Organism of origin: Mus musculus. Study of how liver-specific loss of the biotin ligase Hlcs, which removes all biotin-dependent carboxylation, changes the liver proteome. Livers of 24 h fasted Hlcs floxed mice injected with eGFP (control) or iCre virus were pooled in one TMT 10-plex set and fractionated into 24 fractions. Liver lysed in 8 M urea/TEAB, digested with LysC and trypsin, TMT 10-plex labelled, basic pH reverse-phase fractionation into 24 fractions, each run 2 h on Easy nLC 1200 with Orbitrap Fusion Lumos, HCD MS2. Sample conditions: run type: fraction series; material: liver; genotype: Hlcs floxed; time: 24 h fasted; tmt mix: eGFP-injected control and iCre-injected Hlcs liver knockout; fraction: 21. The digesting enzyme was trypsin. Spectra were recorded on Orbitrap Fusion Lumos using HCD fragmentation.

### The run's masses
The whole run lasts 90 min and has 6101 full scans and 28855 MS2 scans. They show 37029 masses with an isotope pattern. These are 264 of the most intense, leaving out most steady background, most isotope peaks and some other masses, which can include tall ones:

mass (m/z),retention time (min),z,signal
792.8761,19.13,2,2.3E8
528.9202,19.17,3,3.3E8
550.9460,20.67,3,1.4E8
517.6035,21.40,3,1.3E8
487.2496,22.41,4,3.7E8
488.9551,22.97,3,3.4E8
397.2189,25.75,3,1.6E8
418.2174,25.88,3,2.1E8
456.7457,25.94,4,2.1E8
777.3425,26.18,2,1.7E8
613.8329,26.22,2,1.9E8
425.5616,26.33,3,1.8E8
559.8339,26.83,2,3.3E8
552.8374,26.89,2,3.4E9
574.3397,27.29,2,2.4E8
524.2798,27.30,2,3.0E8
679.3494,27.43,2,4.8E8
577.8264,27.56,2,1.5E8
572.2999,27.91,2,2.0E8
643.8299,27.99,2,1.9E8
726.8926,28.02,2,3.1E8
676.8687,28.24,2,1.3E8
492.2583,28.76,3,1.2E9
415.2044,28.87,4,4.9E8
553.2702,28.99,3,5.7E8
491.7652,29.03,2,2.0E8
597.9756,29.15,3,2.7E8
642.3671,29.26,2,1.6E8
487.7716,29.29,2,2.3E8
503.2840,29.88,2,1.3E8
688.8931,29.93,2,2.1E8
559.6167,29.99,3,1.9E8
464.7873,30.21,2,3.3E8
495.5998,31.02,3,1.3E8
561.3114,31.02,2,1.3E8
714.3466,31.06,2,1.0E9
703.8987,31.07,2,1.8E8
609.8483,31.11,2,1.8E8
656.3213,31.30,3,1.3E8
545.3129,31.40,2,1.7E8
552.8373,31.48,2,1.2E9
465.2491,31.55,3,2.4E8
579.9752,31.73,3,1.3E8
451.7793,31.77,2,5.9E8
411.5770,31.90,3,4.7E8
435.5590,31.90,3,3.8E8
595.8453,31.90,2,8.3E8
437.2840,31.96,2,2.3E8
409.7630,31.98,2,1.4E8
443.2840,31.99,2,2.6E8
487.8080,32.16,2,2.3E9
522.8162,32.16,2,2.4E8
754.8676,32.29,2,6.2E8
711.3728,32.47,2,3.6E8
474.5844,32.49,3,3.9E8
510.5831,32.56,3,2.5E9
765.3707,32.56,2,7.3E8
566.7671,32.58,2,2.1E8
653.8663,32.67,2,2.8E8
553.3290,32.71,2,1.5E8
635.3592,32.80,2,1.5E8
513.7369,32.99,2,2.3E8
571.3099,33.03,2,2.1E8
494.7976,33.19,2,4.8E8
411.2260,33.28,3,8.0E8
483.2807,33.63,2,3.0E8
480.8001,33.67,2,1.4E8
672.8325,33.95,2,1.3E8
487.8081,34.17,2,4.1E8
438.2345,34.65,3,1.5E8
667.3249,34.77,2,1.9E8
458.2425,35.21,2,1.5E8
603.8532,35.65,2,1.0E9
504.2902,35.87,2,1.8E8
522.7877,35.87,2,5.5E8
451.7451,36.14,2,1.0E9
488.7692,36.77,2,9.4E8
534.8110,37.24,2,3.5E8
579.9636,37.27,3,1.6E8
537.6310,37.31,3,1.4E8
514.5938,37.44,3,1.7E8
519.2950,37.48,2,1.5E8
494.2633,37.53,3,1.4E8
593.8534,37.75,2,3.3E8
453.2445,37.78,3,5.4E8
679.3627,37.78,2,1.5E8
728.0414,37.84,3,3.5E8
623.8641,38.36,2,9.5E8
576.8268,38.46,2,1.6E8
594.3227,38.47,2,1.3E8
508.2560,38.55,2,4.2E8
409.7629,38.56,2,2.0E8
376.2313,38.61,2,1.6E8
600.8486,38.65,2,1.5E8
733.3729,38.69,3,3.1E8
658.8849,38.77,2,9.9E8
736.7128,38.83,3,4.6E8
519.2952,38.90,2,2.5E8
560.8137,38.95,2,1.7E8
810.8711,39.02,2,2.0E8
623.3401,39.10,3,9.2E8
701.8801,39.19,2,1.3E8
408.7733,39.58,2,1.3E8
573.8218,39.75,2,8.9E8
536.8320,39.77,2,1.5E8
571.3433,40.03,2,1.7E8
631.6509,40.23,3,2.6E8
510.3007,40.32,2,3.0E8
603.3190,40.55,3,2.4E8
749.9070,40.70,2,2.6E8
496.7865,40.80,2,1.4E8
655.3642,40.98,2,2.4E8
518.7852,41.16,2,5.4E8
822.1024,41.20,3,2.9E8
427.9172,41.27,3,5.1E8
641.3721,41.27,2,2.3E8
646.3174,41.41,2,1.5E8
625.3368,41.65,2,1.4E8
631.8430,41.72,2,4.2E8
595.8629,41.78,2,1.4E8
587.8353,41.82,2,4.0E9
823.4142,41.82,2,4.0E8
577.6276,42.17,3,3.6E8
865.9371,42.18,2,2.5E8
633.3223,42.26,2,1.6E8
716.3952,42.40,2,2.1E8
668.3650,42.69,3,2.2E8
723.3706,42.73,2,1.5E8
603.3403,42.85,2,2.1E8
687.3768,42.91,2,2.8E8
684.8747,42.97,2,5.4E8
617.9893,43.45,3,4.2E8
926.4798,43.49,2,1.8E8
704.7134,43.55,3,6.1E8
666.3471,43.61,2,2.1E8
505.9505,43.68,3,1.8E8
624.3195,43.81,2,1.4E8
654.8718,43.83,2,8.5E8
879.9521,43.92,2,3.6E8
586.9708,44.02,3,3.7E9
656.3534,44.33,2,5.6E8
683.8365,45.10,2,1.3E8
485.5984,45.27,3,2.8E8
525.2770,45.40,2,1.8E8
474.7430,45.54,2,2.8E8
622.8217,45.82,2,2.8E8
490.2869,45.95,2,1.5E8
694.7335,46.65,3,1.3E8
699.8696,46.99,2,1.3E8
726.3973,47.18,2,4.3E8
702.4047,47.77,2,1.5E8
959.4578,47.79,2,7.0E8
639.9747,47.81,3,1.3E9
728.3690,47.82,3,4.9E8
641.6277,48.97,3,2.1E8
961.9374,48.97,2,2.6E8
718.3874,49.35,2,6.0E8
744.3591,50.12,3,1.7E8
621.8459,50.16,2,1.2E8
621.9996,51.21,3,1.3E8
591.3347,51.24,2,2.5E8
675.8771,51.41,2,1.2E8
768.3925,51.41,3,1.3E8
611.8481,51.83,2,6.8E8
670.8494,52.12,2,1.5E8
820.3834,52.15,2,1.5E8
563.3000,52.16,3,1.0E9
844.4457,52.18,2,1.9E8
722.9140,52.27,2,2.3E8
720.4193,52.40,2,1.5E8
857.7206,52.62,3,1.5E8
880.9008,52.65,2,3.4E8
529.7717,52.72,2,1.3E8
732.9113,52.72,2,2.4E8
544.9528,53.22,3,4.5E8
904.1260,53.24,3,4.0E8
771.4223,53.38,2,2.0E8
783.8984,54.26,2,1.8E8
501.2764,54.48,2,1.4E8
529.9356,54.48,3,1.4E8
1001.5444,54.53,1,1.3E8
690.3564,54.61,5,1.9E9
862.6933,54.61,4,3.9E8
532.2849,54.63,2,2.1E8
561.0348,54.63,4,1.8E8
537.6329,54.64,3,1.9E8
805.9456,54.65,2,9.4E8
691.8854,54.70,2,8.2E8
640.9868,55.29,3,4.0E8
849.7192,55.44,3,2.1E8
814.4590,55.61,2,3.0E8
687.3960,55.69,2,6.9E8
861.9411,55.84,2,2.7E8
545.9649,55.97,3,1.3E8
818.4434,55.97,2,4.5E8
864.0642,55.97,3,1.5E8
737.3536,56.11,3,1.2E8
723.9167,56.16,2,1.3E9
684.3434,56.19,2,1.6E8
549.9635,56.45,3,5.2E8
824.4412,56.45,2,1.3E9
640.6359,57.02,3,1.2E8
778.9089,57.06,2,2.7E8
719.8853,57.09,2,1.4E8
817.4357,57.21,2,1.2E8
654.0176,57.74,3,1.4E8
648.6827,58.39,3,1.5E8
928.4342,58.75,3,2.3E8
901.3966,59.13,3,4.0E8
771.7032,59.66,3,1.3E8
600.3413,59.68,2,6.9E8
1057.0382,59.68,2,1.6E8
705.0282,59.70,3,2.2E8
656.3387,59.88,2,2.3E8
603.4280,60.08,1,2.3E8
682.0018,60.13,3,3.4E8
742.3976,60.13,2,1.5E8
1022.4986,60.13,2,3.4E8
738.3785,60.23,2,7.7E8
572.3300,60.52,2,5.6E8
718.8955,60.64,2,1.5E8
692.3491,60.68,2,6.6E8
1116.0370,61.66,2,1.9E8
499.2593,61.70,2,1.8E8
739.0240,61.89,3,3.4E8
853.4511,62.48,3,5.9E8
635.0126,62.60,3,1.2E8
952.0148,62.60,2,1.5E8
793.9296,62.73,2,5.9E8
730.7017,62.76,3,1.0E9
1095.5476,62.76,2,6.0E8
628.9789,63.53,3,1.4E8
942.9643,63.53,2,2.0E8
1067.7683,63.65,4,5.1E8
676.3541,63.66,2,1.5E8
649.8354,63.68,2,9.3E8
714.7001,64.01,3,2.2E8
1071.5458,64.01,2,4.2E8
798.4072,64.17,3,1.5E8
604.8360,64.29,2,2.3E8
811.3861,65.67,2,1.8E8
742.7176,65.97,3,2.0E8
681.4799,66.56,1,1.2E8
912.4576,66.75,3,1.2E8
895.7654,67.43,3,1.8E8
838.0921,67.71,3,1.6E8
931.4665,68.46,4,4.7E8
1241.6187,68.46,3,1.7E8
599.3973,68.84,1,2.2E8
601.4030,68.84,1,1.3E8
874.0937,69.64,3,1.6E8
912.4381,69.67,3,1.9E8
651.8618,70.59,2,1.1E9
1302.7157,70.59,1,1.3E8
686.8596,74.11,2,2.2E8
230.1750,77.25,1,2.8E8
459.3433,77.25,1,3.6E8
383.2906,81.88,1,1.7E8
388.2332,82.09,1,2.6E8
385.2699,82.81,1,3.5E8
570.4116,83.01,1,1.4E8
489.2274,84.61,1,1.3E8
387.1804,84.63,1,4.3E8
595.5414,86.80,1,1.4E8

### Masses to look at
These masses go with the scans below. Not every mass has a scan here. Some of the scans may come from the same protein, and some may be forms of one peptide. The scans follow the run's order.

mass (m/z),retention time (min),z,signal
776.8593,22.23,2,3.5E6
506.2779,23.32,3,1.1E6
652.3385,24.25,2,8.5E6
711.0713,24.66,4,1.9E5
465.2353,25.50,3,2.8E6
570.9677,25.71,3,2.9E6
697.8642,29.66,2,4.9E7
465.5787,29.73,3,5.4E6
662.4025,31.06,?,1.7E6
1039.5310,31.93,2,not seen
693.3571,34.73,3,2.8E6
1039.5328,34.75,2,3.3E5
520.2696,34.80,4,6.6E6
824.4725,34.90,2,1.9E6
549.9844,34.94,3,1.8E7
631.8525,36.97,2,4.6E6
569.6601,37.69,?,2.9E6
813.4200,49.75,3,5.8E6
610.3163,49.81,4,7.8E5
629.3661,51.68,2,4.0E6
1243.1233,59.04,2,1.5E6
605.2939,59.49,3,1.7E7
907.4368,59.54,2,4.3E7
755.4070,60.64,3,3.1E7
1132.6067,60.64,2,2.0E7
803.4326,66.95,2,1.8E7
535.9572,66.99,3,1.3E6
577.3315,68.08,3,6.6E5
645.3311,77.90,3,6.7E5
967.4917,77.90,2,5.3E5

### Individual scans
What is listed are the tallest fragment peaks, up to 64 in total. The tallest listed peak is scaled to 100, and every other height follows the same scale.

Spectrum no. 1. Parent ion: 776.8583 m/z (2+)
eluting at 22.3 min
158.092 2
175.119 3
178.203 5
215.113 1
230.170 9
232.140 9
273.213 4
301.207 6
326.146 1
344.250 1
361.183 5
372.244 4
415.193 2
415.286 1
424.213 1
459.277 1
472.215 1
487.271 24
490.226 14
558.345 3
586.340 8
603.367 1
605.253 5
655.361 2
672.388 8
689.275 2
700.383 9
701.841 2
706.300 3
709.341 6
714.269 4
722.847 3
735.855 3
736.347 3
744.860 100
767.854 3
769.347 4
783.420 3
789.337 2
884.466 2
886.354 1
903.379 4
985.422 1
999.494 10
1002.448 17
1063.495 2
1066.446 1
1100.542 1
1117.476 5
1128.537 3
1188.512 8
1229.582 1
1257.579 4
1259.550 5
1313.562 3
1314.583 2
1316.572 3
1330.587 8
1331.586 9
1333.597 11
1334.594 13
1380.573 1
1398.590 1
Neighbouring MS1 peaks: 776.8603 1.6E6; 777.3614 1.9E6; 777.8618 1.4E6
Putative IDs:
1. [TMT6plex]-AADVNM[Oxidation]TDEEGR	0.99
Assignments: 158.09 = y(1)-17; 175.12 = y(1); 215.11 = y(2)-17; 230.17 = intact tag; 232.14 = y(2); 273.21 = a(1); 301.21 = b(1); 344.25 = a(2); 361.18 = y(3); 372.24 = b(2); 459.28 = a(3); 472.22 = y(4)-18; 487.27 = b(3); 490.23 = y(4); 558.35 = a(4); 586.34 = b(4); 605.25 = y(5); 672.39 = a(5); 689.28 = y(6)-17; 700.38 = b(5); 706.30 = y(6); 744.86 = parent-64^2; 767.85 = parent-18^2; 783.42 = b(6)-64; 789.34 = y(7)-64; 884.47 = b(7)-64; 903.38 = y(8)-64; 999.49 = b(8)-64; 1002.45 = y(9)-64; 1063.50 = b(8); 1066.45 = y(9); 1117.48 = y(10)-64; 1128.54 = b(9)-64; 1188.51 = y(11)-64; 1257.58 = b(10)-64

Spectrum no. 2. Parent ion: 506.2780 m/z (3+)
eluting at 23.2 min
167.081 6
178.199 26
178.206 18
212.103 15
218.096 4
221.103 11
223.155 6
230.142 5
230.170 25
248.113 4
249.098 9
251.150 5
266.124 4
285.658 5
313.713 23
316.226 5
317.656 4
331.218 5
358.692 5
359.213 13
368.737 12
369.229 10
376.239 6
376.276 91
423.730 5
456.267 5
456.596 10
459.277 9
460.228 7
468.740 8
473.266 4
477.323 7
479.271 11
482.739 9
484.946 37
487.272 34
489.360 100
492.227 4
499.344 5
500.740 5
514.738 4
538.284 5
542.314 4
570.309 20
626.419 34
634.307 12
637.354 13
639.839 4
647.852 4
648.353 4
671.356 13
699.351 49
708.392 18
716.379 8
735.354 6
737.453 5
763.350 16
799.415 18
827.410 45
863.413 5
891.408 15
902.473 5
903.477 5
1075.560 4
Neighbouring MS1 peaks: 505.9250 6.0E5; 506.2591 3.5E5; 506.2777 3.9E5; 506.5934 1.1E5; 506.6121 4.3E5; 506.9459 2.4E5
Putative IDs:
1. [TMT6plex]-EQM[Oxidation]EQHLK[TMT6plex]	0.99
Assignments: 223.16 = internal HL-28; 230.17 = intact tag; 251.15 = internal HL; 266.12 = internal QH; 313.71 = y(3)^2; 331.22 = a(1); 359.21 = b(1); 369.23 = y(4)-17^2; 376.28 = y(1); 459.28 = a(2); 484.95 = parent-64^3; 487.27 = b(2); 489.36 = y(2); 514.74 = b(6)^2; 570.31 = b(3)-64; 626.42 = y(3); 634.31 = b(3); 699.35 = b(4)-64; 735.35 = a(4); 737.45 = y(4)-17; 763.35 = b(4); 827.41 = b(5)-64; 863.41 = a(5); 891.41 = b(5)

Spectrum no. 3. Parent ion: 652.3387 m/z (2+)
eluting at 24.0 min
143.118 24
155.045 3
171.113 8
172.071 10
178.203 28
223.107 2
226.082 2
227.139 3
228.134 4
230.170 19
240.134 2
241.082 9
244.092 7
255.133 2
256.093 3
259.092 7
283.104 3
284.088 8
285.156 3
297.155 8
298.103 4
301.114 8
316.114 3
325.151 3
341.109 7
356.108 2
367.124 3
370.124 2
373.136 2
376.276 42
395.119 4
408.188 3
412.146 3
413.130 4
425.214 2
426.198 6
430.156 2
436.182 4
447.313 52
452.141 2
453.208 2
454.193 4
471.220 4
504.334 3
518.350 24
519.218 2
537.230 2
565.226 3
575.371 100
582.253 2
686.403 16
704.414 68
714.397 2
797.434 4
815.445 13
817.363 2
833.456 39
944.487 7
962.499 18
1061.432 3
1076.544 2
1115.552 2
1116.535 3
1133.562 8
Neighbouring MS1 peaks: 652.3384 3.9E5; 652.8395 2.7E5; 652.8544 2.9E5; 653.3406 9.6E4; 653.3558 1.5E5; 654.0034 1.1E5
Putative IDs:
1. GIGNEEEGAAK[TMT6plex]	0.99
Assignments: 143.12 = a(2); 171.11 = b(2); 172.07 = internal GN; 226.08 = internal NE-18; 228.13 = b(3); 230.17 = intact tag; 241.08 = internal EE-18; 244.09 = internal NE; 259.09 = internal EE; 283.10 = internal GNE-18; 285.16 = internal IGN; 298.10 = internal EEG-18; 301.11 = internal GNE; 316.11 = internal EEG; 325.15 = b(4)-17; 373.14 = internal NEE; 376.28 = y(1); 430.16 = internal GNEE; 447.31 = y(2); 453.21 = b(5)-18; 454.19 = b(5)-17; 471.22 = b(5); 518.35 = y(3); 575.37 = y(4); 582.25 = b(6)-18; 686.40 = y(5)-18; 704.41 = y(5); 815.45 = y(6)-18; 833.46 = y(6); 944.49 = y(7)-18; 962.50 = y(7); 1076.54 = y(8); 1115.55 = y(9)-18; 1116.54 = y(9)-17; 1133.56 = y(9)

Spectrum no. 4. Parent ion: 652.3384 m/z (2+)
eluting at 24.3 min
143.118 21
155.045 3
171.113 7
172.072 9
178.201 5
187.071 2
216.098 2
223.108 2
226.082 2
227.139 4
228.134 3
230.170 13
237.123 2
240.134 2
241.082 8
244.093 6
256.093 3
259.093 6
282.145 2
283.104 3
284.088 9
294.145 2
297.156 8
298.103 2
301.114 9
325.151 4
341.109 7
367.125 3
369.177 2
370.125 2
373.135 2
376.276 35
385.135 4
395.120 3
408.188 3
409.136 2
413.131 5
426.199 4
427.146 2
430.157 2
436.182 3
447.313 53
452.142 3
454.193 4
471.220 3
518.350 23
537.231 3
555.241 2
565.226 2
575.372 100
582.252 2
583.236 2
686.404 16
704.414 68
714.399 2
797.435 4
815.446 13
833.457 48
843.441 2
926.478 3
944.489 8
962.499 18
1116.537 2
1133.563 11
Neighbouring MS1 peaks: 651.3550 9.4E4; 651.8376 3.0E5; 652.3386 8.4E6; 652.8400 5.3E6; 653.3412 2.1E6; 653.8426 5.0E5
The same precursor as scan 3 and at about the same time. The peaks in common include scan 3's y(1), y(2), y(3), y(4), y(5), y(6), y(7) and y(9).
Putative IDs:
1. GIGNEEEGAAK[TMT6plex]	0.99
Assignments: 143.12 = a(2); 171.11 = b(2); 172.07 = internal GN; 187.07 = internal EG; 216.10 = internal NE-28; 226.08 = internal NE-18; 228.13 = b(3); 230.17 = intact tag; 241.08 = internal EE-18; 244.09 = internal NE; 259.09 = internal EE; 283.10 = internal GNE-18; 301.11 = internal GNE; 325.15 = b(4)-17; 373.14 = internal NEE; 376.28 = y(1); 430.16 = internal GNEE; 447.31 = y(2); 454.19 = b(5)-17; 471.22 = b(5); 518.35 = y(3); 575.37 = y(4); 582.25 = b(6)-18; 583.24 = b(6)-17; 686.40 = y(5)-18; 704.41 = y(5); 815.45 = y(6)-18; 833.46 = y(6); 944.49 = y(7)-18; 962.50 = y(7); 1116.54 = y(9)-17; 1133.56 = y(9)

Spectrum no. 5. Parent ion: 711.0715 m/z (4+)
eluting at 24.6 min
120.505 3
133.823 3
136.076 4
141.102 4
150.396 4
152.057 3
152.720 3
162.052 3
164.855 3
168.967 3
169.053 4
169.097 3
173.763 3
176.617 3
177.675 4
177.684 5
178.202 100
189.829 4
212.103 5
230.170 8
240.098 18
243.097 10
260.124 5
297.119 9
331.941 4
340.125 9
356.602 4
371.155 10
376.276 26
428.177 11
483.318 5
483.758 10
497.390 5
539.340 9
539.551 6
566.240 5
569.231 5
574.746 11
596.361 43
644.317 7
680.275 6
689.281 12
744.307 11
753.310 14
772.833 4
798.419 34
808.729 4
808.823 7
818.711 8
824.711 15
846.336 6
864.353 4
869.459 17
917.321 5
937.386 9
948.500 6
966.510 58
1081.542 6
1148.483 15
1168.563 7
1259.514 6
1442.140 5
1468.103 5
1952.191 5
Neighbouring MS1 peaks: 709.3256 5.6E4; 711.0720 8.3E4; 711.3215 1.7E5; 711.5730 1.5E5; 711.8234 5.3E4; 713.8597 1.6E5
Putative IDs:
1. [Acetyl]-AEQGAGGDGHRGGDGATHSDPASDGYK[TMT6plex]	0.90
Assignments: 136.08 = Y immonium; 230.17 = intact tag; 243.10 = b(2); 340.13 = internal HSD; 371.16 = b(3); 376.28 = y(1); 428.18 = b(4); 483.76 = y(7)^2; 539.34 = y(2); 596.36 = y(3); 644.32 = y(10)-18^2; 798.42 = y(5); 869.46 = y(6); 948.50 = y(7)-18; 966.51 = y(7); 1081.54 = y(8); 1168.56 = y(9)

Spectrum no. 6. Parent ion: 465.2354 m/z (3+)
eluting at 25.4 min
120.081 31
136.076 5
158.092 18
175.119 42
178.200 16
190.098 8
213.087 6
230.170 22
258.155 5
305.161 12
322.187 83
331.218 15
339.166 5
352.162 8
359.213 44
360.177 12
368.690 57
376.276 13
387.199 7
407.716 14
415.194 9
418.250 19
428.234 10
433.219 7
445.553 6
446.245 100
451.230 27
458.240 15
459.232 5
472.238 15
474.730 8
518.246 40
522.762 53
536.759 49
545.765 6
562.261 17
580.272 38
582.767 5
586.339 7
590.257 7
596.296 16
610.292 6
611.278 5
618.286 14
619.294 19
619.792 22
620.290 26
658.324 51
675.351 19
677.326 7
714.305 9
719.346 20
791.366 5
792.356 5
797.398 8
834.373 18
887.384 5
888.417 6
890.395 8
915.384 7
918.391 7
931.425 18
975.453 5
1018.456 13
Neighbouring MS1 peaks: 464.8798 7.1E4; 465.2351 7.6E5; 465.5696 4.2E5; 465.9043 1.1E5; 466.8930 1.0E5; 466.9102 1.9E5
Putative IDs:
1. [TMT6plex]-ESPDREEFR	0.99
Assignments: 120.08 = F immonium; 158.09 = y(1)-17; 175.12 = y(1); 213.09 = internal PD; 230.17 = intact tag; 305.16 = y(2)-17; 322.19 = y(2); 331.22 = a(1); 359.21 = b(1); 360.18 = y(5)-17^2; 368.69 = y(5)^2; 407.72 = b(5)^2; 415.19 = internal REE; 418.25 = a(2); 428.23 = b(2)-18; 433.22 = y(3)-18; 446.25 = b(2); 451.23 = y(3); 459.23 = parent-18^3; 472.24 = b(6)^2; 474.73 = y(7)^2; 518.25 = y(8)^2; 536.76 = b(7)^2; 562.26 = y(4)-18; 580.27 = y(4); 610.29 = b(8)^2; 658.32 = b(4); 719.35 = y(5)-17; 797.40 = b(5)-17; 834.37 = y(6)-17; 931.43 = y(7)-17; 1018.46 = y(8)-17

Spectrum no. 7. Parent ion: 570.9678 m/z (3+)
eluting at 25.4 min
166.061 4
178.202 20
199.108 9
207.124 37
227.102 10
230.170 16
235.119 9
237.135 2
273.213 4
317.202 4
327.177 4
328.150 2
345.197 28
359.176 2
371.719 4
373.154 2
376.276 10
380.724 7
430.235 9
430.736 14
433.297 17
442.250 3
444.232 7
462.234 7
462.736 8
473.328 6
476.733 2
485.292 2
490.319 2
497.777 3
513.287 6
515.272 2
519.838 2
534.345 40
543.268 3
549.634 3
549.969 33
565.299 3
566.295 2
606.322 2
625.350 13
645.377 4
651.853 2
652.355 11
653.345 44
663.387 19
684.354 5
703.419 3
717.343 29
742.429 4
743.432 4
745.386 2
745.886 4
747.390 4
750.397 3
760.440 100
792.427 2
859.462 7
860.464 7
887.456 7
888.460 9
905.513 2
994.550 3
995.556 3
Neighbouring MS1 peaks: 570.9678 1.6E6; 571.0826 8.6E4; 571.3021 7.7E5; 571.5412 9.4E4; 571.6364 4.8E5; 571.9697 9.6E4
Putative IDs:
1. [TMT6plex]-DPAGM[Oxidation]PHPETGK[TMT6plex]	0.99
Assignments: 199.11 = internal PE-28; 207.12 = internal PH-28; 227.10 = internal PE; 230.17 = intact tag; 235.12 = internal PH; 317.20 = a(1); 328.15 = internal PET; 345.20 = b(1); 371.72 = y(5)-18^2; 373.15 = internal PAGM[Oxidation]; 376.28 = y(1); 380.72 = y(5)^2; 433.30 = y(2); 442.25 = b(2); 485.29 = a(3); 497.78 = y(7)^2; 513.29 = b(3); 534.35 = y(3); 549.63 = parent-64^3; 645.38 = y(4)-18; 653.35 = b(5)-64; 663.39 = y(4); 717.34 = b(5); 742.43 = y(5)-18; 750.40 = b(6)-64; 760.44 = y(5); 887.46 = b(7)-64; 994.55 = y(7); 995.56 = y(7) iso1

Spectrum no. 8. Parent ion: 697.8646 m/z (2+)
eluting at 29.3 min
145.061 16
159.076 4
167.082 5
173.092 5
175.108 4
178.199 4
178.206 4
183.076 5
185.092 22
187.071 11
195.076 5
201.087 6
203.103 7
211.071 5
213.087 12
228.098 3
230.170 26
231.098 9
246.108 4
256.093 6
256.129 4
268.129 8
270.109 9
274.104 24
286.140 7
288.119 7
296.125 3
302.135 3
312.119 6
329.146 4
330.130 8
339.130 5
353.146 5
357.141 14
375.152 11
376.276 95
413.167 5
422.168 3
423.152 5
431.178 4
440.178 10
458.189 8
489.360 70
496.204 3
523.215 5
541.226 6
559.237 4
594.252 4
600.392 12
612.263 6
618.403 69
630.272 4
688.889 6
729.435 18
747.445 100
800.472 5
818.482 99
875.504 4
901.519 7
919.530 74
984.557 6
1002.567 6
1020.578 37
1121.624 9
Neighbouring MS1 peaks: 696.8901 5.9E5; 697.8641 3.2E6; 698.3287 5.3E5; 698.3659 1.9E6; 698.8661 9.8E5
Putative IDs:
1. SGETTTAEEIK[TMT6plex]	0.99
Assignments: 145.06 = b(2); 159.08 = internal GE-28; 173.09 = internal TA; 175.11 = internal TT-28; 183.08 = internal AE-18; 185.09 = internal TT-18; 187.07 = internal GE; 201.09 = internal AE; 203.10 = internal TT; 213.09 = internal ET-18; 230.17 = intact tag; 231.10 = internal ET; 246.11 = a(3); 256.09 = b(3)-18; 270.11 = internal GET-18; 274.10 = b(3); 288.12 = internal GET; 302.14 = internal TAE; 312.12 = internal AEE-18; 330.13 = internal AEE; 357.14 = b(4)-18; 375.15 = b(4); 376.28 = y(1); 431.18 = internal TAEE; 458.19 = b(5)-18; 489.36 = y(2); 559.24 = b(6)-18; 600.39 = y(3)-18; 618.40 = y(3); 630.27 = b(7)-18; 729.44 = y(4)-18; 747.45 = y(4); 800.47 = y(5)-18; 818.48 = y(5); 901.52 = y(6)-18; 919.53 = y(6); 1002.57 = y(7)-18; 1020.58 = y(7); 1121.62 = y(8)

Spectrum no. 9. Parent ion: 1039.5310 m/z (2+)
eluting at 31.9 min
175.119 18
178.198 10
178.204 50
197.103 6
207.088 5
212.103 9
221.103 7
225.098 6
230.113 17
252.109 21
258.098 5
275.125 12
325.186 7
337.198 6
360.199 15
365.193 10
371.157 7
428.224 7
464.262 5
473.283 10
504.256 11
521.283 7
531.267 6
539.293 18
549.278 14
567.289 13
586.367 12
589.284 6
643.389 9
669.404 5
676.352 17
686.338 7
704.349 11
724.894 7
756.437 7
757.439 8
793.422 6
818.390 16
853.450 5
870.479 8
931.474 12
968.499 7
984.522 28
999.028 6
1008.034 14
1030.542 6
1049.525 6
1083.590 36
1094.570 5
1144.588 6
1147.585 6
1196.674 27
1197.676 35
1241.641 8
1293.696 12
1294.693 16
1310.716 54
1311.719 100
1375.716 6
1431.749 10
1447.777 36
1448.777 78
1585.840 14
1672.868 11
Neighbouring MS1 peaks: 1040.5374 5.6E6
Putative IDs:
1. GATLSHHNIVNNSM[Oxidation]LIGQR	0.99
Assignments: 175.12 = y(1); 212.10 = b(3)-18; 230.11 = b(3); 325.19 = b(4)-18; 360.20 = y(3); 473.28 = y(4); 539.29 = a(6); 549.28 = b(6)-18; 567.29 = b(6); 586.37 = y(5); 669.40 = y(6)-64; 676.35 = a(7); 686.34 = b(7)-18; 704.35 = b(7); 756.44 = y(7)-64; 818.39 = b(8); 870.48 = y(8)-64; 931.47 = b(9); 984.52 = y(9)-64; 1030.54 = b(10); 1083.59 = y(10)-64; 1144.59 = b(11); 1147.59 = y(10); 1196.67 = y(11)-64; 1197.68 = y(11)-64 iso1; 1310.72 = y(12)-64; 1447.78 = y(13)-64

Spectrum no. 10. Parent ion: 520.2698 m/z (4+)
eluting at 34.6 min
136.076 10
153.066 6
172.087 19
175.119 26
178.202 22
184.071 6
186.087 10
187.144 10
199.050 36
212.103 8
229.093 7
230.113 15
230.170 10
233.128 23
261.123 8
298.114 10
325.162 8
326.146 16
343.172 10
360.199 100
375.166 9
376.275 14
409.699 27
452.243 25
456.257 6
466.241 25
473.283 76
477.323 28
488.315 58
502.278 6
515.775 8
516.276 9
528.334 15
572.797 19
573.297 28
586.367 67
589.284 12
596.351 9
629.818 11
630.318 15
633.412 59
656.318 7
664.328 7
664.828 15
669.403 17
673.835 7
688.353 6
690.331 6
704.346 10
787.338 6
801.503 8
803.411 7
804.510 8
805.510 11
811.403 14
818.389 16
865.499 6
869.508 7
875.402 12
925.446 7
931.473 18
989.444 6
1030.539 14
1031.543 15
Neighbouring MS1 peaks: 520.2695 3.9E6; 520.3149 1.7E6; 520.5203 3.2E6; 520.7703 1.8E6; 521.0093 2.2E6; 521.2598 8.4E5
Same neutral mass as scan 9, at another charge, but 3 min later. Shared peaks include that scan's b(7), b(8), b(9), b(10), y(1), y(3), y(4) and y(5).
Putative IDs:
1. GATLSHHNIVNNSM[Oxidation]LIGQR	0.99
Assignments: 175.12 = y(1); 186.09 = internal GQ; 212.10 = b(3)-18; 229.09 = internal NN; 230.11 = b(3); 343.17 = y(3)-17; 360.20 = y(3); 409.70 = b(8)^2; 456.26 = y(4)-17; 466.24 = b(9)^2; 473.28 = y(4); 515.78 = b(10)^2; 516.28 = b(10)^2 iso1; 572.80 = b(11)^2; 586.37 = y(5); 629.82 = b(12)^2; 630.32 = b(12)^2 iso1; 664.33 = b(13)-18^2; 669.40 = y(6)-64; 704.35 = b(7); 803.41 = y(7)-17; 818.39 = b(8); 931.47 = b(9); 1030.54 = b(10); 1031.54 = b(10) iso1

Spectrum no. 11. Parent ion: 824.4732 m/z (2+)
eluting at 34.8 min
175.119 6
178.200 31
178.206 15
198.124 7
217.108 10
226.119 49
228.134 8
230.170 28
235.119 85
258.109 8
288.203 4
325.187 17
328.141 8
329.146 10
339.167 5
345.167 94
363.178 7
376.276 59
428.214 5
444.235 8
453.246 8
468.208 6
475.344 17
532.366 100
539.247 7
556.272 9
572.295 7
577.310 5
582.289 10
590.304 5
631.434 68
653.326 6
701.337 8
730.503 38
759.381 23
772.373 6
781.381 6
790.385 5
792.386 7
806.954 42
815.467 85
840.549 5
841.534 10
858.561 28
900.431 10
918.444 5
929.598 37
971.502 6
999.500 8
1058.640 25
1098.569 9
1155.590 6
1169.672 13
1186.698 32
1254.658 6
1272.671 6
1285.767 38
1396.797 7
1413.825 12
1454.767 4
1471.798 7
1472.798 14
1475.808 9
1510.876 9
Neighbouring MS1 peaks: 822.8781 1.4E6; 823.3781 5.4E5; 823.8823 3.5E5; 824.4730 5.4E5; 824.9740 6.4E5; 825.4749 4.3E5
Putative IDs:
1. HPQVQEAQVVGVK[TMT6plex]	0.99
Assignments: 198.12 = internal PQ-28; 217.11 = b(2)-18; 226.12 = internal PQ; 228.13 = internal QV; 230.17 = intact tag; 235.12 = b(2); 258.11 = internal QE; 325.19 = internal PQV; 329.15 = internal QEA; 345.17 = b(3)-18; 363.18 = b(3); 376.28 = y(1); 428.21 = internal VQEA; 444.24 = b(4)-18; 453.25 = internal PQVQ; 475.34 = y(2); 532.37 = y(3); 572.30 = b(5)-18; 582.29 = internal PQVQE; 590.30 = b(5); 631.43 = y(4); 653.33 = internal PQVQEA; 701.34 = b(6)-18; 730.50 = y(5); 772.37 = b(7)-18; 790.39 = b(7); 815.47 = parent-18^2; 841.53 = y(6)-17; 858.56 = y(6); 900.43 = b(8)-18; 918.44 = b(8); 929.60 = y(7); 999.50 = b(9)-18; 1058.64 = y(8); 1098.57 = b(10)-18; 1155.59 = b(11)-18; 1169.67 = y(9)-17; 1186.70 = y(9); 1254.66 = b(12)-18; 1272.67 = b(12); 1285.77 = y(10); 1396.80 = y(11)-17; 1413.83 = y(11); 1510.88 = y(12)

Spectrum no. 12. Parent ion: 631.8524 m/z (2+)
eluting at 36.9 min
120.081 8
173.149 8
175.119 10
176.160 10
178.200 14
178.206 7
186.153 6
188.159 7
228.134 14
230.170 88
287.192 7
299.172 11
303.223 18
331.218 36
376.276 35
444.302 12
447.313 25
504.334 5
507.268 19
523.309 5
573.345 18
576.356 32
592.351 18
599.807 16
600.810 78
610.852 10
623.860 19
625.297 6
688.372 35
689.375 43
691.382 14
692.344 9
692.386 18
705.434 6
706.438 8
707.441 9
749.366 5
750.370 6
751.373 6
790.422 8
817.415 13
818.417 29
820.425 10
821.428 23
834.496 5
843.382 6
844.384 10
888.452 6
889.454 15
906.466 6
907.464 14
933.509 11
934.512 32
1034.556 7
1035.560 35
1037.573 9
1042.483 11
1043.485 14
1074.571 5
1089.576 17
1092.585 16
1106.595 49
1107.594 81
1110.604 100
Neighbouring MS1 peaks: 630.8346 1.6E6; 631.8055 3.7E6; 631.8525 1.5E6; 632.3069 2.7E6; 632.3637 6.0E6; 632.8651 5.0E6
Putative IDs:
1. VQAMQISEK[TMT6plex]	0.70
2. other	0.30
Assignments: 228.13 = b(2); 230.17 = intact tag; 299.17 = b(3); 376.28 = y(1); 592.35 = y(3); 705.43 = y(4)

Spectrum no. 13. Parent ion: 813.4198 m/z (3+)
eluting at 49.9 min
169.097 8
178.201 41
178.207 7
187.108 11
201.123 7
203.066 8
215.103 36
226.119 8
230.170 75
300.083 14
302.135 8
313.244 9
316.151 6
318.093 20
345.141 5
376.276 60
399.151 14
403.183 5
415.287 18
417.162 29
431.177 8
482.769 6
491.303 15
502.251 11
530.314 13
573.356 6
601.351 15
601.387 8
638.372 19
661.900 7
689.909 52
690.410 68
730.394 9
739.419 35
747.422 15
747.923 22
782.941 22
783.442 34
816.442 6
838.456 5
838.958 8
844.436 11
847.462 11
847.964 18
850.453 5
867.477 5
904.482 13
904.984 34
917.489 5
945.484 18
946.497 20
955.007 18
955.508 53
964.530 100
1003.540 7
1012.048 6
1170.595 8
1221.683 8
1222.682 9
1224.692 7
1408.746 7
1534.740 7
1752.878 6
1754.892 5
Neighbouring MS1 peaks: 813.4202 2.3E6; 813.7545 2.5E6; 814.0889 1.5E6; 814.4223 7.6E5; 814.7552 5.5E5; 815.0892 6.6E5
Putative IDs:
1. VDSDITNEADGK[TMT6plex]PQTFDK[TMT6plex]	0.99
Assignments: 187.11 = a(2); 203.07 = internal DS; 215.10 = b(2); 226.12 = internal PQ; 230.17 = intact tag; 300.08 = internal DSD-18; 302.14 = b(3); 316.15 = internal SDI; 318.09 = internal DSD; 345.14 = internal TNE; 376.28 = y(1); 399.15 = b(4)-18; 415.29 = internal GK[TMT6plex]; 417.16 = b(4); 431.18 = internal DSDI; 482.77 = y(6)^2; 491.30 = y(2); 530.31 = internal DGK[TMT6plex]; 601.35 = internal ADGK[TMT6plex]; 638.37 = y(3); 689.91 = y(8)^2; 690.41 = y(8)^2 iso1; 739.42 = y(4); 747.42 = y(9)^2; 747.92 = y(9)^2 iso1; 782.94 = y(10)^2; 783.44 = y(10)^2 iso1; 838.46 = y(11)-18^2; 838.96 = y(11)-18^2 iso1; 847.46 = y(11)^2; 847.96 = y(11)^2 iso1; 850.45 = y(5)-17; 867.48 = y(5); 904.48 = y(12)^2; 946.50 = y(13)-17^2; 955.01 = y(13)^2; 964.53 = y(6)

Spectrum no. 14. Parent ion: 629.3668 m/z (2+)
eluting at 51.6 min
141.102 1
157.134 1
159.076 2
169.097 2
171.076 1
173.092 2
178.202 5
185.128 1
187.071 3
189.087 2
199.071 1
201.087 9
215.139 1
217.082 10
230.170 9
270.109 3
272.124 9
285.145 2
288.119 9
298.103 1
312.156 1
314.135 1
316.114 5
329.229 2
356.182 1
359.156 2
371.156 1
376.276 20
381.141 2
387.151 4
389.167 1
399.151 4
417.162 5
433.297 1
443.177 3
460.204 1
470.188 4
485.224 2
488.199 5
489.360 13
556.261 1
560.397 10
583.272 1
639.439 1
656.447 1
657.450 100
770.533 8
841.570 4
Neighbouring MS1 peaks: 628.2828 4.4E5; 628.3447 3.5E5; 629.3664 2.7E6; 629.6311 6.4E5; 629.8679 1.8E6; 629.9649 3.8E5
Putative IDs:
1. TDAEALPALK[TMT6plex]	0.99
Assignments: 141.10 = internal PA-28; 157.13 = internal AL-28; 159.08 = internal DA-28; 169.10 = internal PA; 173.09 = internal AE-28; 185.13 = internal AL; 187.07 = internal DA; 189.09 = a(2); 199.07 = b(2)-18; 201.09 = internal AE; 217.08 = b(2); 230.17 = intact tag; 270.11 = b(3)-18; 272.12 = internal AEA; 288.12 = b(3); 298.10 = internal DAE-18; 316.11 = internal DAE; 376.28 = y(1); 387.15 = internal DAEA; 389.17 = a(4); 399.15 = b(4)-18; 417.16 = b(4); 460.20 = a(5); 470.19 = b(5)-18; 488.20 = b(5); 489.36 = y(2); 560.40 = y(3); 583.27 = b(6)-18; 639.44 = y(4)-18; 657.45 = y(4); 770.53 = y(5); 841.57 = y(6)

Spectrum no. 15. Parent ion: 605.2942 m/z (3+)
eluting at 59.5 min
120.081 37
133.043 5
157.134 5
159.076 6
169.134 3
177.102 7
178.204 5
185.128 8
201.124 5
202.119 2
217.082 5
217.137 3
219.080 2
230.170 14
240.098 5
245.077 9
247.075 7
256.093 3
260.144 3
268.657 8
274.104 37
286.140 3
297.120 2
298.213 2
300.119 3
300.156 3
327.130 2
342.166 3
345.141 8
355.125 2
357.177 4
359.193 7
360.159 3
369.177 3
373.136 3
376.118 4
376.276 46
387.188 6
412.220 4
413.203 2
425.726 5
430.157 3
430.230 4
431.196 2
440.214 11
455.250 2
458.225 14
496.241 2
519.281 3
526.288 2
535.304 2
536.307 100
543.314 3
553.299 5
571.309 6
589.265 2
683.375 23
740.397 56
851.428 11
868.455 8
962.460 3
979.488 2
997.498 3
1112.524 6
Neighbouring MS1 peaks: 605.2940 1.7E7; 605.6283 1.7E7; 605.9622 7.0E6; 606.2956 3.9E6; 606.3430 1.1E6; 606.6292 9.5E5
Putative IDs:
1. TGDIALMDEQGFC[Carbamidomethyl]K[TMT6plex]	0.99
Assignments: 120.08 = F immonium; 133.04 = C(cam) immonium; 157.13 = internal IA-28; 159.08 = b(2); 185.13 = internal IA; 217.08 = internal DE-28; 219.08 = internal MD-28; 230.17 = intact tag; 245.08 = internal DE; 247.08 = internal MD; 256.09 = b(3)-18; 260.14 = y(2)-17^2; 268.66 = y(2)^2; 274.10 = b(3); 286.14 = internal GDI; 298.21 = internal IAL; 300.16 = internal DIA; 355.13 = internal DEQ-18; 357.18 = internal GDIA; 359.19 = a(4); 360.16 = internal LMD; 369.18 = b(4)-18; 373.14 = internal DEQ; 376.12 = internal MDE; 376.28 = y(1); 387.19 = b(4); 430.16 = internal DEQG; 430.23 = a(5); 431.20 = internal ALMD; 440.21 = b(5)-18; 458.23 = b(5); 519.28 = y(2)-17; 536.31 = y(2); 543.31 = a(6); 553.30 = b(6)-18; 571.31 = b(6); 683.38 = y(3); 740.40 = y(4); 851.43 = y(5)-17; 868.46 = y(5); 979.49 = y(6)-18; 997.50 = y(6); 1112.52 = y(7)

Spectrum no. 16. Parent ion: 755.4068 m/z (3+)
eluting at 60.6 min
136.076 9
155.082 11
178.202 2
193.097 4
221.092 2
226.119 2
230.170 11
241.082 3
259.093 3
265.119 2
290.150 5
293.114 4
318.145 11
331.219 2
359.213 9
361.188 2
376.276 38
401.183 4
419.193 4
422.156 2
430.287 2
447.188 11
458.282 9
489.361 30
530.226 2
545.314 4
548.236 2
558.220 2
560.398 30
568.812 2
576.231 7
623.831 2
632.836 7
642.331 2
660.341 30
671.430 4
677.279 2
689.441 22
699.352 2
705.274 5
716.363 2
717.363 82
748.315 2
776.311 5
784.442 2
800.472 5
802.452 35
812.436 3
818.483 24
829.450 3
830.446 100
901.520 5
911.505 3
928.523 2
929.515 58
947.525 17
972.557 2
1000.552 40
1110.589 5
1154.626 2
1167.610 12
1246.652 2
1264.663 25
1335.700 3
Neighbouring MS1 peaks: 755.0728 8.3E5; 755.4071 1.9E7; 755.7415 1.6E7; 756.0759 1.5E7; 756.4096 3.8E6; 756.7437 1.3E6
Putative IDs:
1. [TMT6plex]-EVSDGIVAPGYEEEALK[TMT6plex]	0.99
Assignments: 136.08 = Y immonium; 155.08 = internal PG; 193.10 = internal GY-28; 221.09 = internal GY; 226.12 = internal APG; 230.17 = intact tag; 241.08 = internal EE-18; 259.09 = internal EE; 265.12 = internal YE-28; 293.11 = internal YE; 318.15 = internal PGY; 331.22 = a(1); 359.21 = b(1); 376.28 = y(1); 422.16 = internal YEE; 430.29 = a(2); 447.19 = internal PGYE; 458.28 = b(2); 489.36 = y(2); 545.31 = b(3); 560.40 = y(3); 576.23 = internal PGYEE; 623.83 = y(9)-18^2; 632.84 = y(9)^2; 642.33 = b(4)-18; 660.34 = b(4); 671.43 = y(4)-18; 689.44 = y(4); 699.35 = b(5)-18; 705.27 = internal PGYEEE; 717.36 = b(5); 800.47 = y(5)-18; 802.45 = a(6); 812.44 = b(6)-18; 818.48 = y(5); 830.45 = b(6); 901.52 = a(7); 911.51 = b(7)-18; 929.52 = b(7); 947.53 = y(6); 972.56 = a(8); 1000.55 = b(8); 1110.59 = y(7); 1154.63 = b(10); 1167.61 = y(8); 1246.65 = y(9)-18; 1264.66 = y(9); 1335.70 = y(10)

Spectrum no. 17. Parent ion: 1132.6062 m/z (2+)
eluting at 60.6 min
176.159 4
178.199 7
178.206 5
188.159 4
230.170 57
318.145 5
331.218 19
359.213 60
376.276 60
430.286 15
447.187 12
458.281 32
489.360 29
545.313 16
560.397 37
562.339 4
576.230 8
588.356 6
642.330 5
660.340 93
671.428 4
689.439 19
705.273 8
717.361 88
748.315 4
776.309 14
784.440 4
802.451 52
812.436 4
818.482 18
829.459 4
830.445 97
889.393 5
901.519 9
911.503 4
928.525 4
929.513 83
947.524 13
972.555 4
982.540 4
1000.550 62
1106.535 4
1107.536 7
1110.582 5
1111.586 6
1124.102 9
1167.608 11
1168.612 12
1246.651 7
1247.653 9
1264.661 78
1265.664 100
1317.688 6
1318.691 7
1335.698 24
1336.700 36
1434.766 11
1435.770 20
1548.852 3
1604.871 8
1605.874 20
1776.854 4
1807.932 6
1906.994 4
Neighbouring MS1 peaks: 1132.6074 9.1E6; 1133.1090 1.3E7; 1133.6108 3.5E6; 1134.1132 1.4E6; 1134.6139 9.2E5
The same neutral mass as scan 16, in a different charge state and at about the same time. The peaks in common include scan 16's y(3), y(4), y(5), y(6), y(7), y(8), y(9) and y(10).
Putative IDs:
1. [TMT6plex]-EVSDGIVAPGYEEEALK[TMT6plex]	0.99
Assignments: 230.17 = intact tag; 318.15 = internal PGY; 331.22 = a(1); 359.21 = b(1); 376.28 = y(1); 430.29 = a(2); 447.19 = internal PGYE; 458.28 = b(2); 489.36 = y(2); 545.31 = b(3); 560.40 = y(3); 576.23 = internal PGYEE; 642.33 = b(4)-18; 660.34 = b(4); 671.43 = y(4)-18; 689.44 = y(4); 705.27 = internal PGYEEE; 717.36 = b(5); 802.45 = a(6); 812.44 = b(6)-18; 818.48 = y(5); 830.45 = b(6); 901.52 = a(7); 911.50 = b(7)-18; 929.51 = b(7); 947.52 = y(6); 972.56 = a(8); 982.54 = b(8)-18; 1000.55 = b(8); 1110.58 = y(7); 1111.59 = y(7) iso1; 1124.10 = parent-17^2; 1167.61 = y(8); 1168.61 = y(8) iso1; 1246.65 = y(9)-18; 1247.65 = y(9)-18 iso1; 1264.66 = y(9); 1265.66 = y(9) iso1; 1317.69 = b(11); 1318.69 = b(11) iso1; 1335.70 = y(10); 1336.70 = y(10) iso1; 1434.77 = y(11); 1435.77 = y(11) iso1; 1604.87 = y(13)

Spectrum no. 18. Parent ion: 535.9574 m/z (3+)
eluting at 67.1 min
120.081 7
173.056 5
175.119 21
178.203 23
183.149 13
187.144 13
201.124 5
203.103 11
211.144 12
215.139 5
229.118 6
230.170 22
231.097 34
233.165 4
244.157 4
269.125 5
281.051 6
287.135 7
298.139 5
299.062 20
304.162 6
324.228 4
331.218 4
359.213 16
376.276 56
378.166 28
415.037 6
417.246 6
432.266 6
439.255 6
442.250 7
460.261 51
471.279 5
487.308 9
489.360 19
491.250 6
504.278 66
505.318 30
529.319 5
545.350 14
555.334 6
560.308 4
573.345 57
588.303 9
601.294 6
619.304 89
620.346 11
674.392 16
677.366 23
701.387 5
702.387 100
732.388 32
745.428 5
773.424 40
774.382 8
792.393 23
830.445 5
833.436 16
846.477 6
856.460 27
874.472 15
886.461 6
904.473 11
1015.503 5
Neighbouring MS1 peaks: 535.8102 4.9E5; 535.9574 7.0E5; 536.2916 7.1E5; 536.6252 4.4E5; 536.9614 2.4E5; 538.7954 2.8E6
Putative IDs:
1. [TMT6plex]-ETLEATLDSLER	0.99
Assignments: 175.12 = y(1); 187.14 = internal TL-28; 201.12 = internal SL; 215.14 = internal TL; 229.12 = internal LD; 230.17 = intact tag; 287.14 = y(2)-17; 304.16 = y(2); 331.22 = a(1); 359.21 = b(1); 417.25 = y(3); 432.27 = a(2); 442.25 = b(2)-18; 460.26 = b(2); 504.28 = y(4); 545.35 = a(3); 555.33 = b(3)-18; 573.35 = b(3); 601.29 = y(5)-18; 619.30 = y(5); 674.39 = a(4); 702.39 = b(4); 732.39 = y(6); 745.43 = a(5); 773.42 = b(5); 833.44 = y(7); 846.48 = a(6); 856.46 = b(6)-18; 874.47 = b(6); 886.46 = y(8)-18; 904.47 = y(8); 1015.50 = y(9)-18

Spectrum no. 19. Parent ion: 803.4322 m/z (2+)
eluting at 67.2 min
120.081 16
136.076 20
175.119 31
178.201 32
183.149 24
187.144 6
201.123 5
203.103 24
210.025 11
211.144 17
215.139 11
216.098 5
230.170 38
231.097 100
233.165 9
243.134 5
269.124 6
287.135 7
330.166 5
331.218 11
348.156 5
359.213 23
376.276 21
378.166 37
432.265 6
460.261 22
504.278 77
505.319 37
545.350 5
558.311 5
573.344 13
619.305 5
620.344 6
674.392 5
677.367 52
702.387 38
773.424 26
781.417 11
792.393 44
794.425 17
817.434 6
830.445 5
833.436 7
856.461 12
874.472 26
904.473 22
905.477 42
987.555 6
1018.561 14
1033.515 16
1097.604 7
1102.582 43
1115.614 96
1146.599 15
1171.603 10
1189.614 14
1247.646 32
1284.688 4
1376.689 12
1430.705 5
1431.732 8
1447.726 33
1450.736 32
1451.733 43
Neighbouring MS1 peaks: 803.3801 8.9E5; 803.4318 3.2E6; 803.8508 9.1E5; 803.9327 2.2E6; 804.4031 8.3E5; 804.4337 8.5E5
The same neutral mass as scan 18, in a different charge state and at about the same time. Recurring here: scan 18's b(4), b(5), b(6), y(1), y(4), y(5), y(7) and y(8).
Putative IDs:
1. [TMT6plex]-ETLEATLDSLER	0.99
Assignments: 175.12 = y(1); 230.17 = intact tag; 287.14 = y(2)-17; 330.17 = internal TLD; 331.22 = a(1); 359.21 = b(1); 432.27 = a(2); 460.26 = b(2); 504.28 = y(4); 545.35 = a(3); 573.34 = b(3); 619.31 = y(5); 674.39 = a(4); 702.39 = b(4); 773.42 = b(5); 794.43 = parent-18^2; 833.44 = y(7); 856.46 = b(6)-18; 874.47 = b(6); 904.47 = y(8); 987.56 = b(7); 1033.52 = y(9); 1102.58 = b(8); 1146.60 = y(10); 1171.60 = b(9)-18; 1189.61 = b(9); 1247.65 = y(11); 1284.69 = b(10)-18; 1431.73 = b(11)

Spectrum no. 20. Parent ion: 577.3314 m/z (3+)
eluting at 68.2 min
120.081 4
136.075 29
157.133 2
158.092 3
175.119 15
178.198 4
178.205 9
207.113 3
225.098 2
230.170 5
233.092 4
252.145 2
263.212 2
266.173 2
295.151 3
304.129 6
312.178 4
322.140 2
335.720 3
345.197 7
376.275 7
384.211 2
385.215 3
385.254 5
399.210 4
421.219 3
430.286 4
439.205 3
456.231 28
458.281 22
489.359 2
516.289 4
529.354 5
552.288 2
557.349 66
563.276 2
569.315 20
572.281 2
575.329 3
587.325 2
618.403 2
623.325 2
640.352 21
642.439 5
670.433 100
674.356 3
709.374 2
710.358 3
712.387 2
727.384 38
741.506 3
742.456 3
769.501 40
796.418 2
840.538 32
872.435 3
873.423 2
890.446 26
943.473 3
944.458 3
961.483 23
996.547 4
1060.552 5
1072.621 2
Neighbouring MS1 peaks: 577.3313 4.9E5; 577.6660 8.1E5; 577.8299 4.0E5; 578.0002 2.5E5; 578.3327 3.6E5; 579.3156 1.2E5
Putative IDs:
1. [TMT6plex]-DIVLVAYSALGSHR	0.99
Assignments: 136.08 = Y immonium; 158.09 = y(1)-17; 175.12 = y(1); 225.10 = internal SH; 230.17 = intact tag; 295.15 = y(2)-17; 304.13 = internal AYS-18; 312.18 = y(2); 322.14 = internal AYS; 345.20 = b(1); 399.21 = y(3); 430.29 = a(2); 439.21 = y(4)-17; 456.23 = y(4); 458.28 = b(2); 529.35 = a(3); 552.29 = y(5)-17; 557.35 = b(3); 569.32 = y(5); 587.33 = y(11)^2; 623.33 = y(6)-17; 640.35 = y(6); 642.44 = a(4); 670.43 = b(4); 709.37 = y(7)-18; 710.36 = y(7)-17; 727.38 = y(7); 741.51 = a(5); 769.50 = b(5); 840.54 = b(6); 872.44 = y(8)-18; 873.42 = y(8)-17; 890.45 = y(8); 943.47 = y(9)-18; 944.46 = y(9)-17; 961.48 = y(9); 1060.55 = y(10); 1072.62 = b(8)-18

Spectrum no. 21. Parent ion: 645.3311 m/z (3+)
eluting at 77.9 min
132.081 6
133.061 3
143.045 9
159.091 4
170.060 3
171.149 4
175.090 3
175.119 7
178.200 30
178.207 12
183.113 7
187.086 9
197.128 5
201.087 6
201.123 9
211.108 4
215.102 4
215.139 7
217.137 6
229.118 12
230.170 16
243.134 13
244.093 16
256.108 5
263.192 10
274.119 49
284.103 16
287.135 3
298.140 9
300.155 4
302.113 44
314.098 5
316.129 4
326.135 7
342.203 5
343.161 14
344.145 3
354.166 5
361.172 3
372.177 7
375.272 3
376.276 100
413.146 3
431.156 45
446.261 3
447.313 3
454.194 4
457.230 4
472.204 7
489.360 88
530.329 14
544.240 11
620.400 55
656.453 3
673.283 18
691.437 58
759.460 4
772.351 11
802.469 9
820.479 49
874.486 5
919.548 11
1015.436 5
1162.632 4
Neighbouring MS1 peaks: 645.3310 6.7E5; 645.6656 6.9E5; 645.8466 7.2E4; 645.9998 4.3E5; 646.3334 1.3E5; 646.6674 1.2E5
Putative IDs:
1. DWEIEVDQVEAMIK[TMT6plex]	0.99
Assignments: 159.09 = W immonium; 201.09 = internal EA; 201.12 = internal EV-28; 211.11 = internal EV-18; 215.10 = internal VD; 215.14 = internal EI-28; 229.12 = internal EV; 230.17 = intact tag; 243.13 = internal EI; 244.09 = internal DQ; 274.12 = a(2); 284.10 = b(2)-18; 300.16 = internal VEA; 302.11 = b(2); 316.13 = internal WE; 326.14 = internal EVD-18; 342.20 = internal IEV; 343.16 = internal VDQ; 344.15 = internal EVD; 354.17 = internal EIE-18; 372.18 = internal EIE; 376.28 = y(1); 413.15 = b(3)-18; 431.16 = b(3); 457.23 = internal IEVD; 472.20 = internal EVDQ; 489.36 = y(2); 544.24 = b(4); 620.40 = y(3); 673.28 = b(5); 691.44 = y(4); 772.35 = b(6); 802.47 = y(5)-18; 820.48 = y(5); 919.55 = y(6); 1015.44 = b(8); 1162.63 = y(8)

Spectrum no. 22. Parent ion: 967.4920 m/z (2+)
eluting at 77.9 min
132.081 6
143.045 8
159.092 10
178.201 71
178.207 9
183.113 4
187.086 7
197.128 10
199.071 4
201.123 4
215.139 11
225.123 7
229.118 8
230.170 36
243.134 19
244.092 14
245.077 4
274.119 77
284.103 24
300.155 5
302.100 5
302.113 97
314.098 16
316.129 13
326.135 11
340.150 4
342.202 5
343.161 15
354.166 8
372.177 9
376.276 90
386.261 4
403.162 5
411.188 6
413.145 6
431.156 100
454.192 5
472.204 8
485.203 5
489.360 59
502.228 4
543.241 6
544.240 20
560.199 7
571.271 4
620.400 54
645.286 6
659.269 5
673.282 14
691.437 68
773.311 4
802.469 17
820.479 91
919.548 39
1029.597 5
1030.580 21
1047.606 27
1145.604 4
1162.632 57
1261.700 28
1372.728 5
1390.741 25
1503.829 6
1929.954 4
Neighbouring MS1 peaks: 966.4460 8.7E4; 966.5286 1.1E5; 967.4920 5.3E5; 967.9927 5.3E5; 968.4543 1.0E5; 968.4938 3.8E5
The same neutral mass as scan 21, at another charge and at about the same time. Shared peaks include scan 21's b(5), y(1), y(2), y(3), y(4), y(5), y(6) and y(8).
Putative IDs:
1. DWEIEVDQVEAMIK[TMT6plex]	0.99
Assignments: 159.09 = W immonium; 201.12 = internal EV-28; 215.14 = internal EI-28; 225.12 = internal EI-18; 229.12 = internal EV; 230.17 = intact tag; 243.13 = internal EI; 244.09 = internal DQ; 274.12 = a(2); 284.10 = b(2)-18; 300.16 = internal VEA; 302.11 = b(2); 316.13 = internal WE; 342.20 = internal IEV; 343.16 = internal VDQ; 354.17 = internal EIE-18; 372.18 = internal EIE; 376.28 = y(1); 403.16 = a(3); 413.15 = b(3)-18; 431.16 = b(3); 472.20 = internal EVDQ; 489.36 = y(2); 544.24 = b(4); 620.40 = y(3); 645.29 = a(5); 673.28 = b(5); 691.44 = y(4); 802.47 = y(5)-18; 820.48 = y(5); 919.55 = y(6); 1029.60 = y(7)-18; 1030.58 = y(7)-17; 1047.61 = y(7); 1145.60 = y(8)-17; 1162.63 = y(8); 1261.70 = y(9); 1372.73 = y(10)-18; 1390.74 = y(10); 1503.83 = y(11)

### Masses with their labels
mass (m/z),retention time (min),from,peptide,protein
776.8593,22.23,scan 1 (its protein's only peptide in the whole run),[TMT6plex]-AADVNM[Oxidation]TDEEGR,Acbd6 (rests on one peptide)
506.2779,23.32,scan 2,[TMT6plex]-EQM[Oxidation]EQHLK[TMT6plex],Acsf2
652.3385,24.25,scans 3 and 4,GIGNEEEGAAK[TMT6plex],Iigp1
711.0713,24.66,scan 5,[Acetyl]-AEQGAGGDGHRGGDGATHSDPASDGYK[TMT6plex],Map7
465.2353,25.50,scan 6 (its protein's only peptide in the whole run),[TMT6plex]-ESPDREEFR,Papola (rests on one peptide)
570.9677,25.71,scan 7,[TMT6plex]-DPAGM[Oxidation]PHPETGK[TMT6plex],Papss1
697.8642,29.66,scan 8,SGETTTAEEIK[TMT6plex],Acsf2
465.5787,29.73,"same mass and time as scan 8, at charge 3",SGETTTAEEIK[TMT6plex],Acsf2
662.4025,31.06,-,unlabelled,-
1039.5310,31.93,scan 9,GATLSHHNIVNNSM[Oxidation]LIGQR,Acsf2
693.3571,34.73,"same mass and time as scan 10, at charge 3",GATLSHHNIVNNSM[Oxidation]LIGQR,Acsf2
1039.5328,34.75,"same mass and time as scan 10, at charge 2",GATLSHHNIVNNSM[Oxidation]LIGQR,Acsf2
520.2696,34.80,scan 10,GATLSHHNIVNNSM[Oxidation]LIGQR,Acsf2
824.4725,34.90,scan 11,HPQVQEAQVVGVK[TMT6plex],Acsf2
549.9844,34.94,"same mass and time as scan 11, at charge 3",HPQVQEAQVVGVK[TMT6plex],Acsf2
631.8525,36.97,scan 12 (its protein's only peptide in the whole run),VQAMQISEK[TMT6plex] (uncertain),"Cdv3, if the peptide is right (rests on one peptide)"
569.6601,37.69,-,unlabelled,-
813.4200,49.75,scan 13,VDSDITNEADGK[TMT6plex]PQTFDK[TMT6plex],Iigp1
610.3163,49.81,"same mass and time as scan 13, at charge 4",VDSDITNEADGK[TMT6plex]PQTFDK[TMT6plex],Iigp1
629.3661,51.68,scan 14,TDAEALPALK[TMT6plex],Papss1
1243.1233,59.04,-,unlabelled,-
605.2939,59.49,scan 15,TGDIALMDEQGFC[Carbamidomethyl]K[TMT6plex],Acsf2
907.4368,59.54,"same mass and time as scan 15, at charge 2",TGDIALMDEQGFC[Carbamidomethyl]K[TMT6plex],Acsf2
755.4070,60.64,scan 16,[TMT6plex]-EVSDGIVAPGYEEEALK[TMT6plex],Atic
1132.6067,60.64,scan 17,[TMT6plex]-EVSDGIVAPGYEEEALK[TMT6plex],Atic
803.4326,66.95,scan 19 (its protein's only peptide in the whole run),[TMT6plex]-ETLEATLDSLER,Mettl27 (rests on one peptide)
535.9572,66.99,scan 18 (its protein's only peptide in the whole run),[TMT6plex]-ETLEATLDSLER,Mettl27 (rests on one peptide)
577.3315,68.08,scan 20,[TMT6plex]-DIVLVAYSALGSHR,Akr1c6
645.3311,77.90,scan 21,DWEIEVDQVEAMIK[TMT6plex],Iigp1
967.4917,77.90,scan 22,DWEIEVDQVEAMIK[TMT6plex],Iigp1

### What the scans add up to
- Scans 2, 8, 9, 10, 11 and 15: 5 peptides of Medium-chain acyl-CoA ligase ACSF2, mitochondrial (Acsf2, Q8VCW8). These scans cover residues 272-290, 491-504, 532-544, 560-570 and 607-614 of its 615 residues.
- Scans 3, 4, 13, 21 and 22: 3 peptides of Interferon-inducible GTPase 1 (Iigp1, Q9QZ85). These scans cover residues 91-101, 185-202 and 333-346 of its 413 residues.
- Scans 7 and 14: 2 peptides of Bifunctional 3'-phosphoadenosine 5'-phosphosulfate synthase 1 (Papss1, Q60967). These scans cover residues 249-258 and 523-534 of its 624 residues.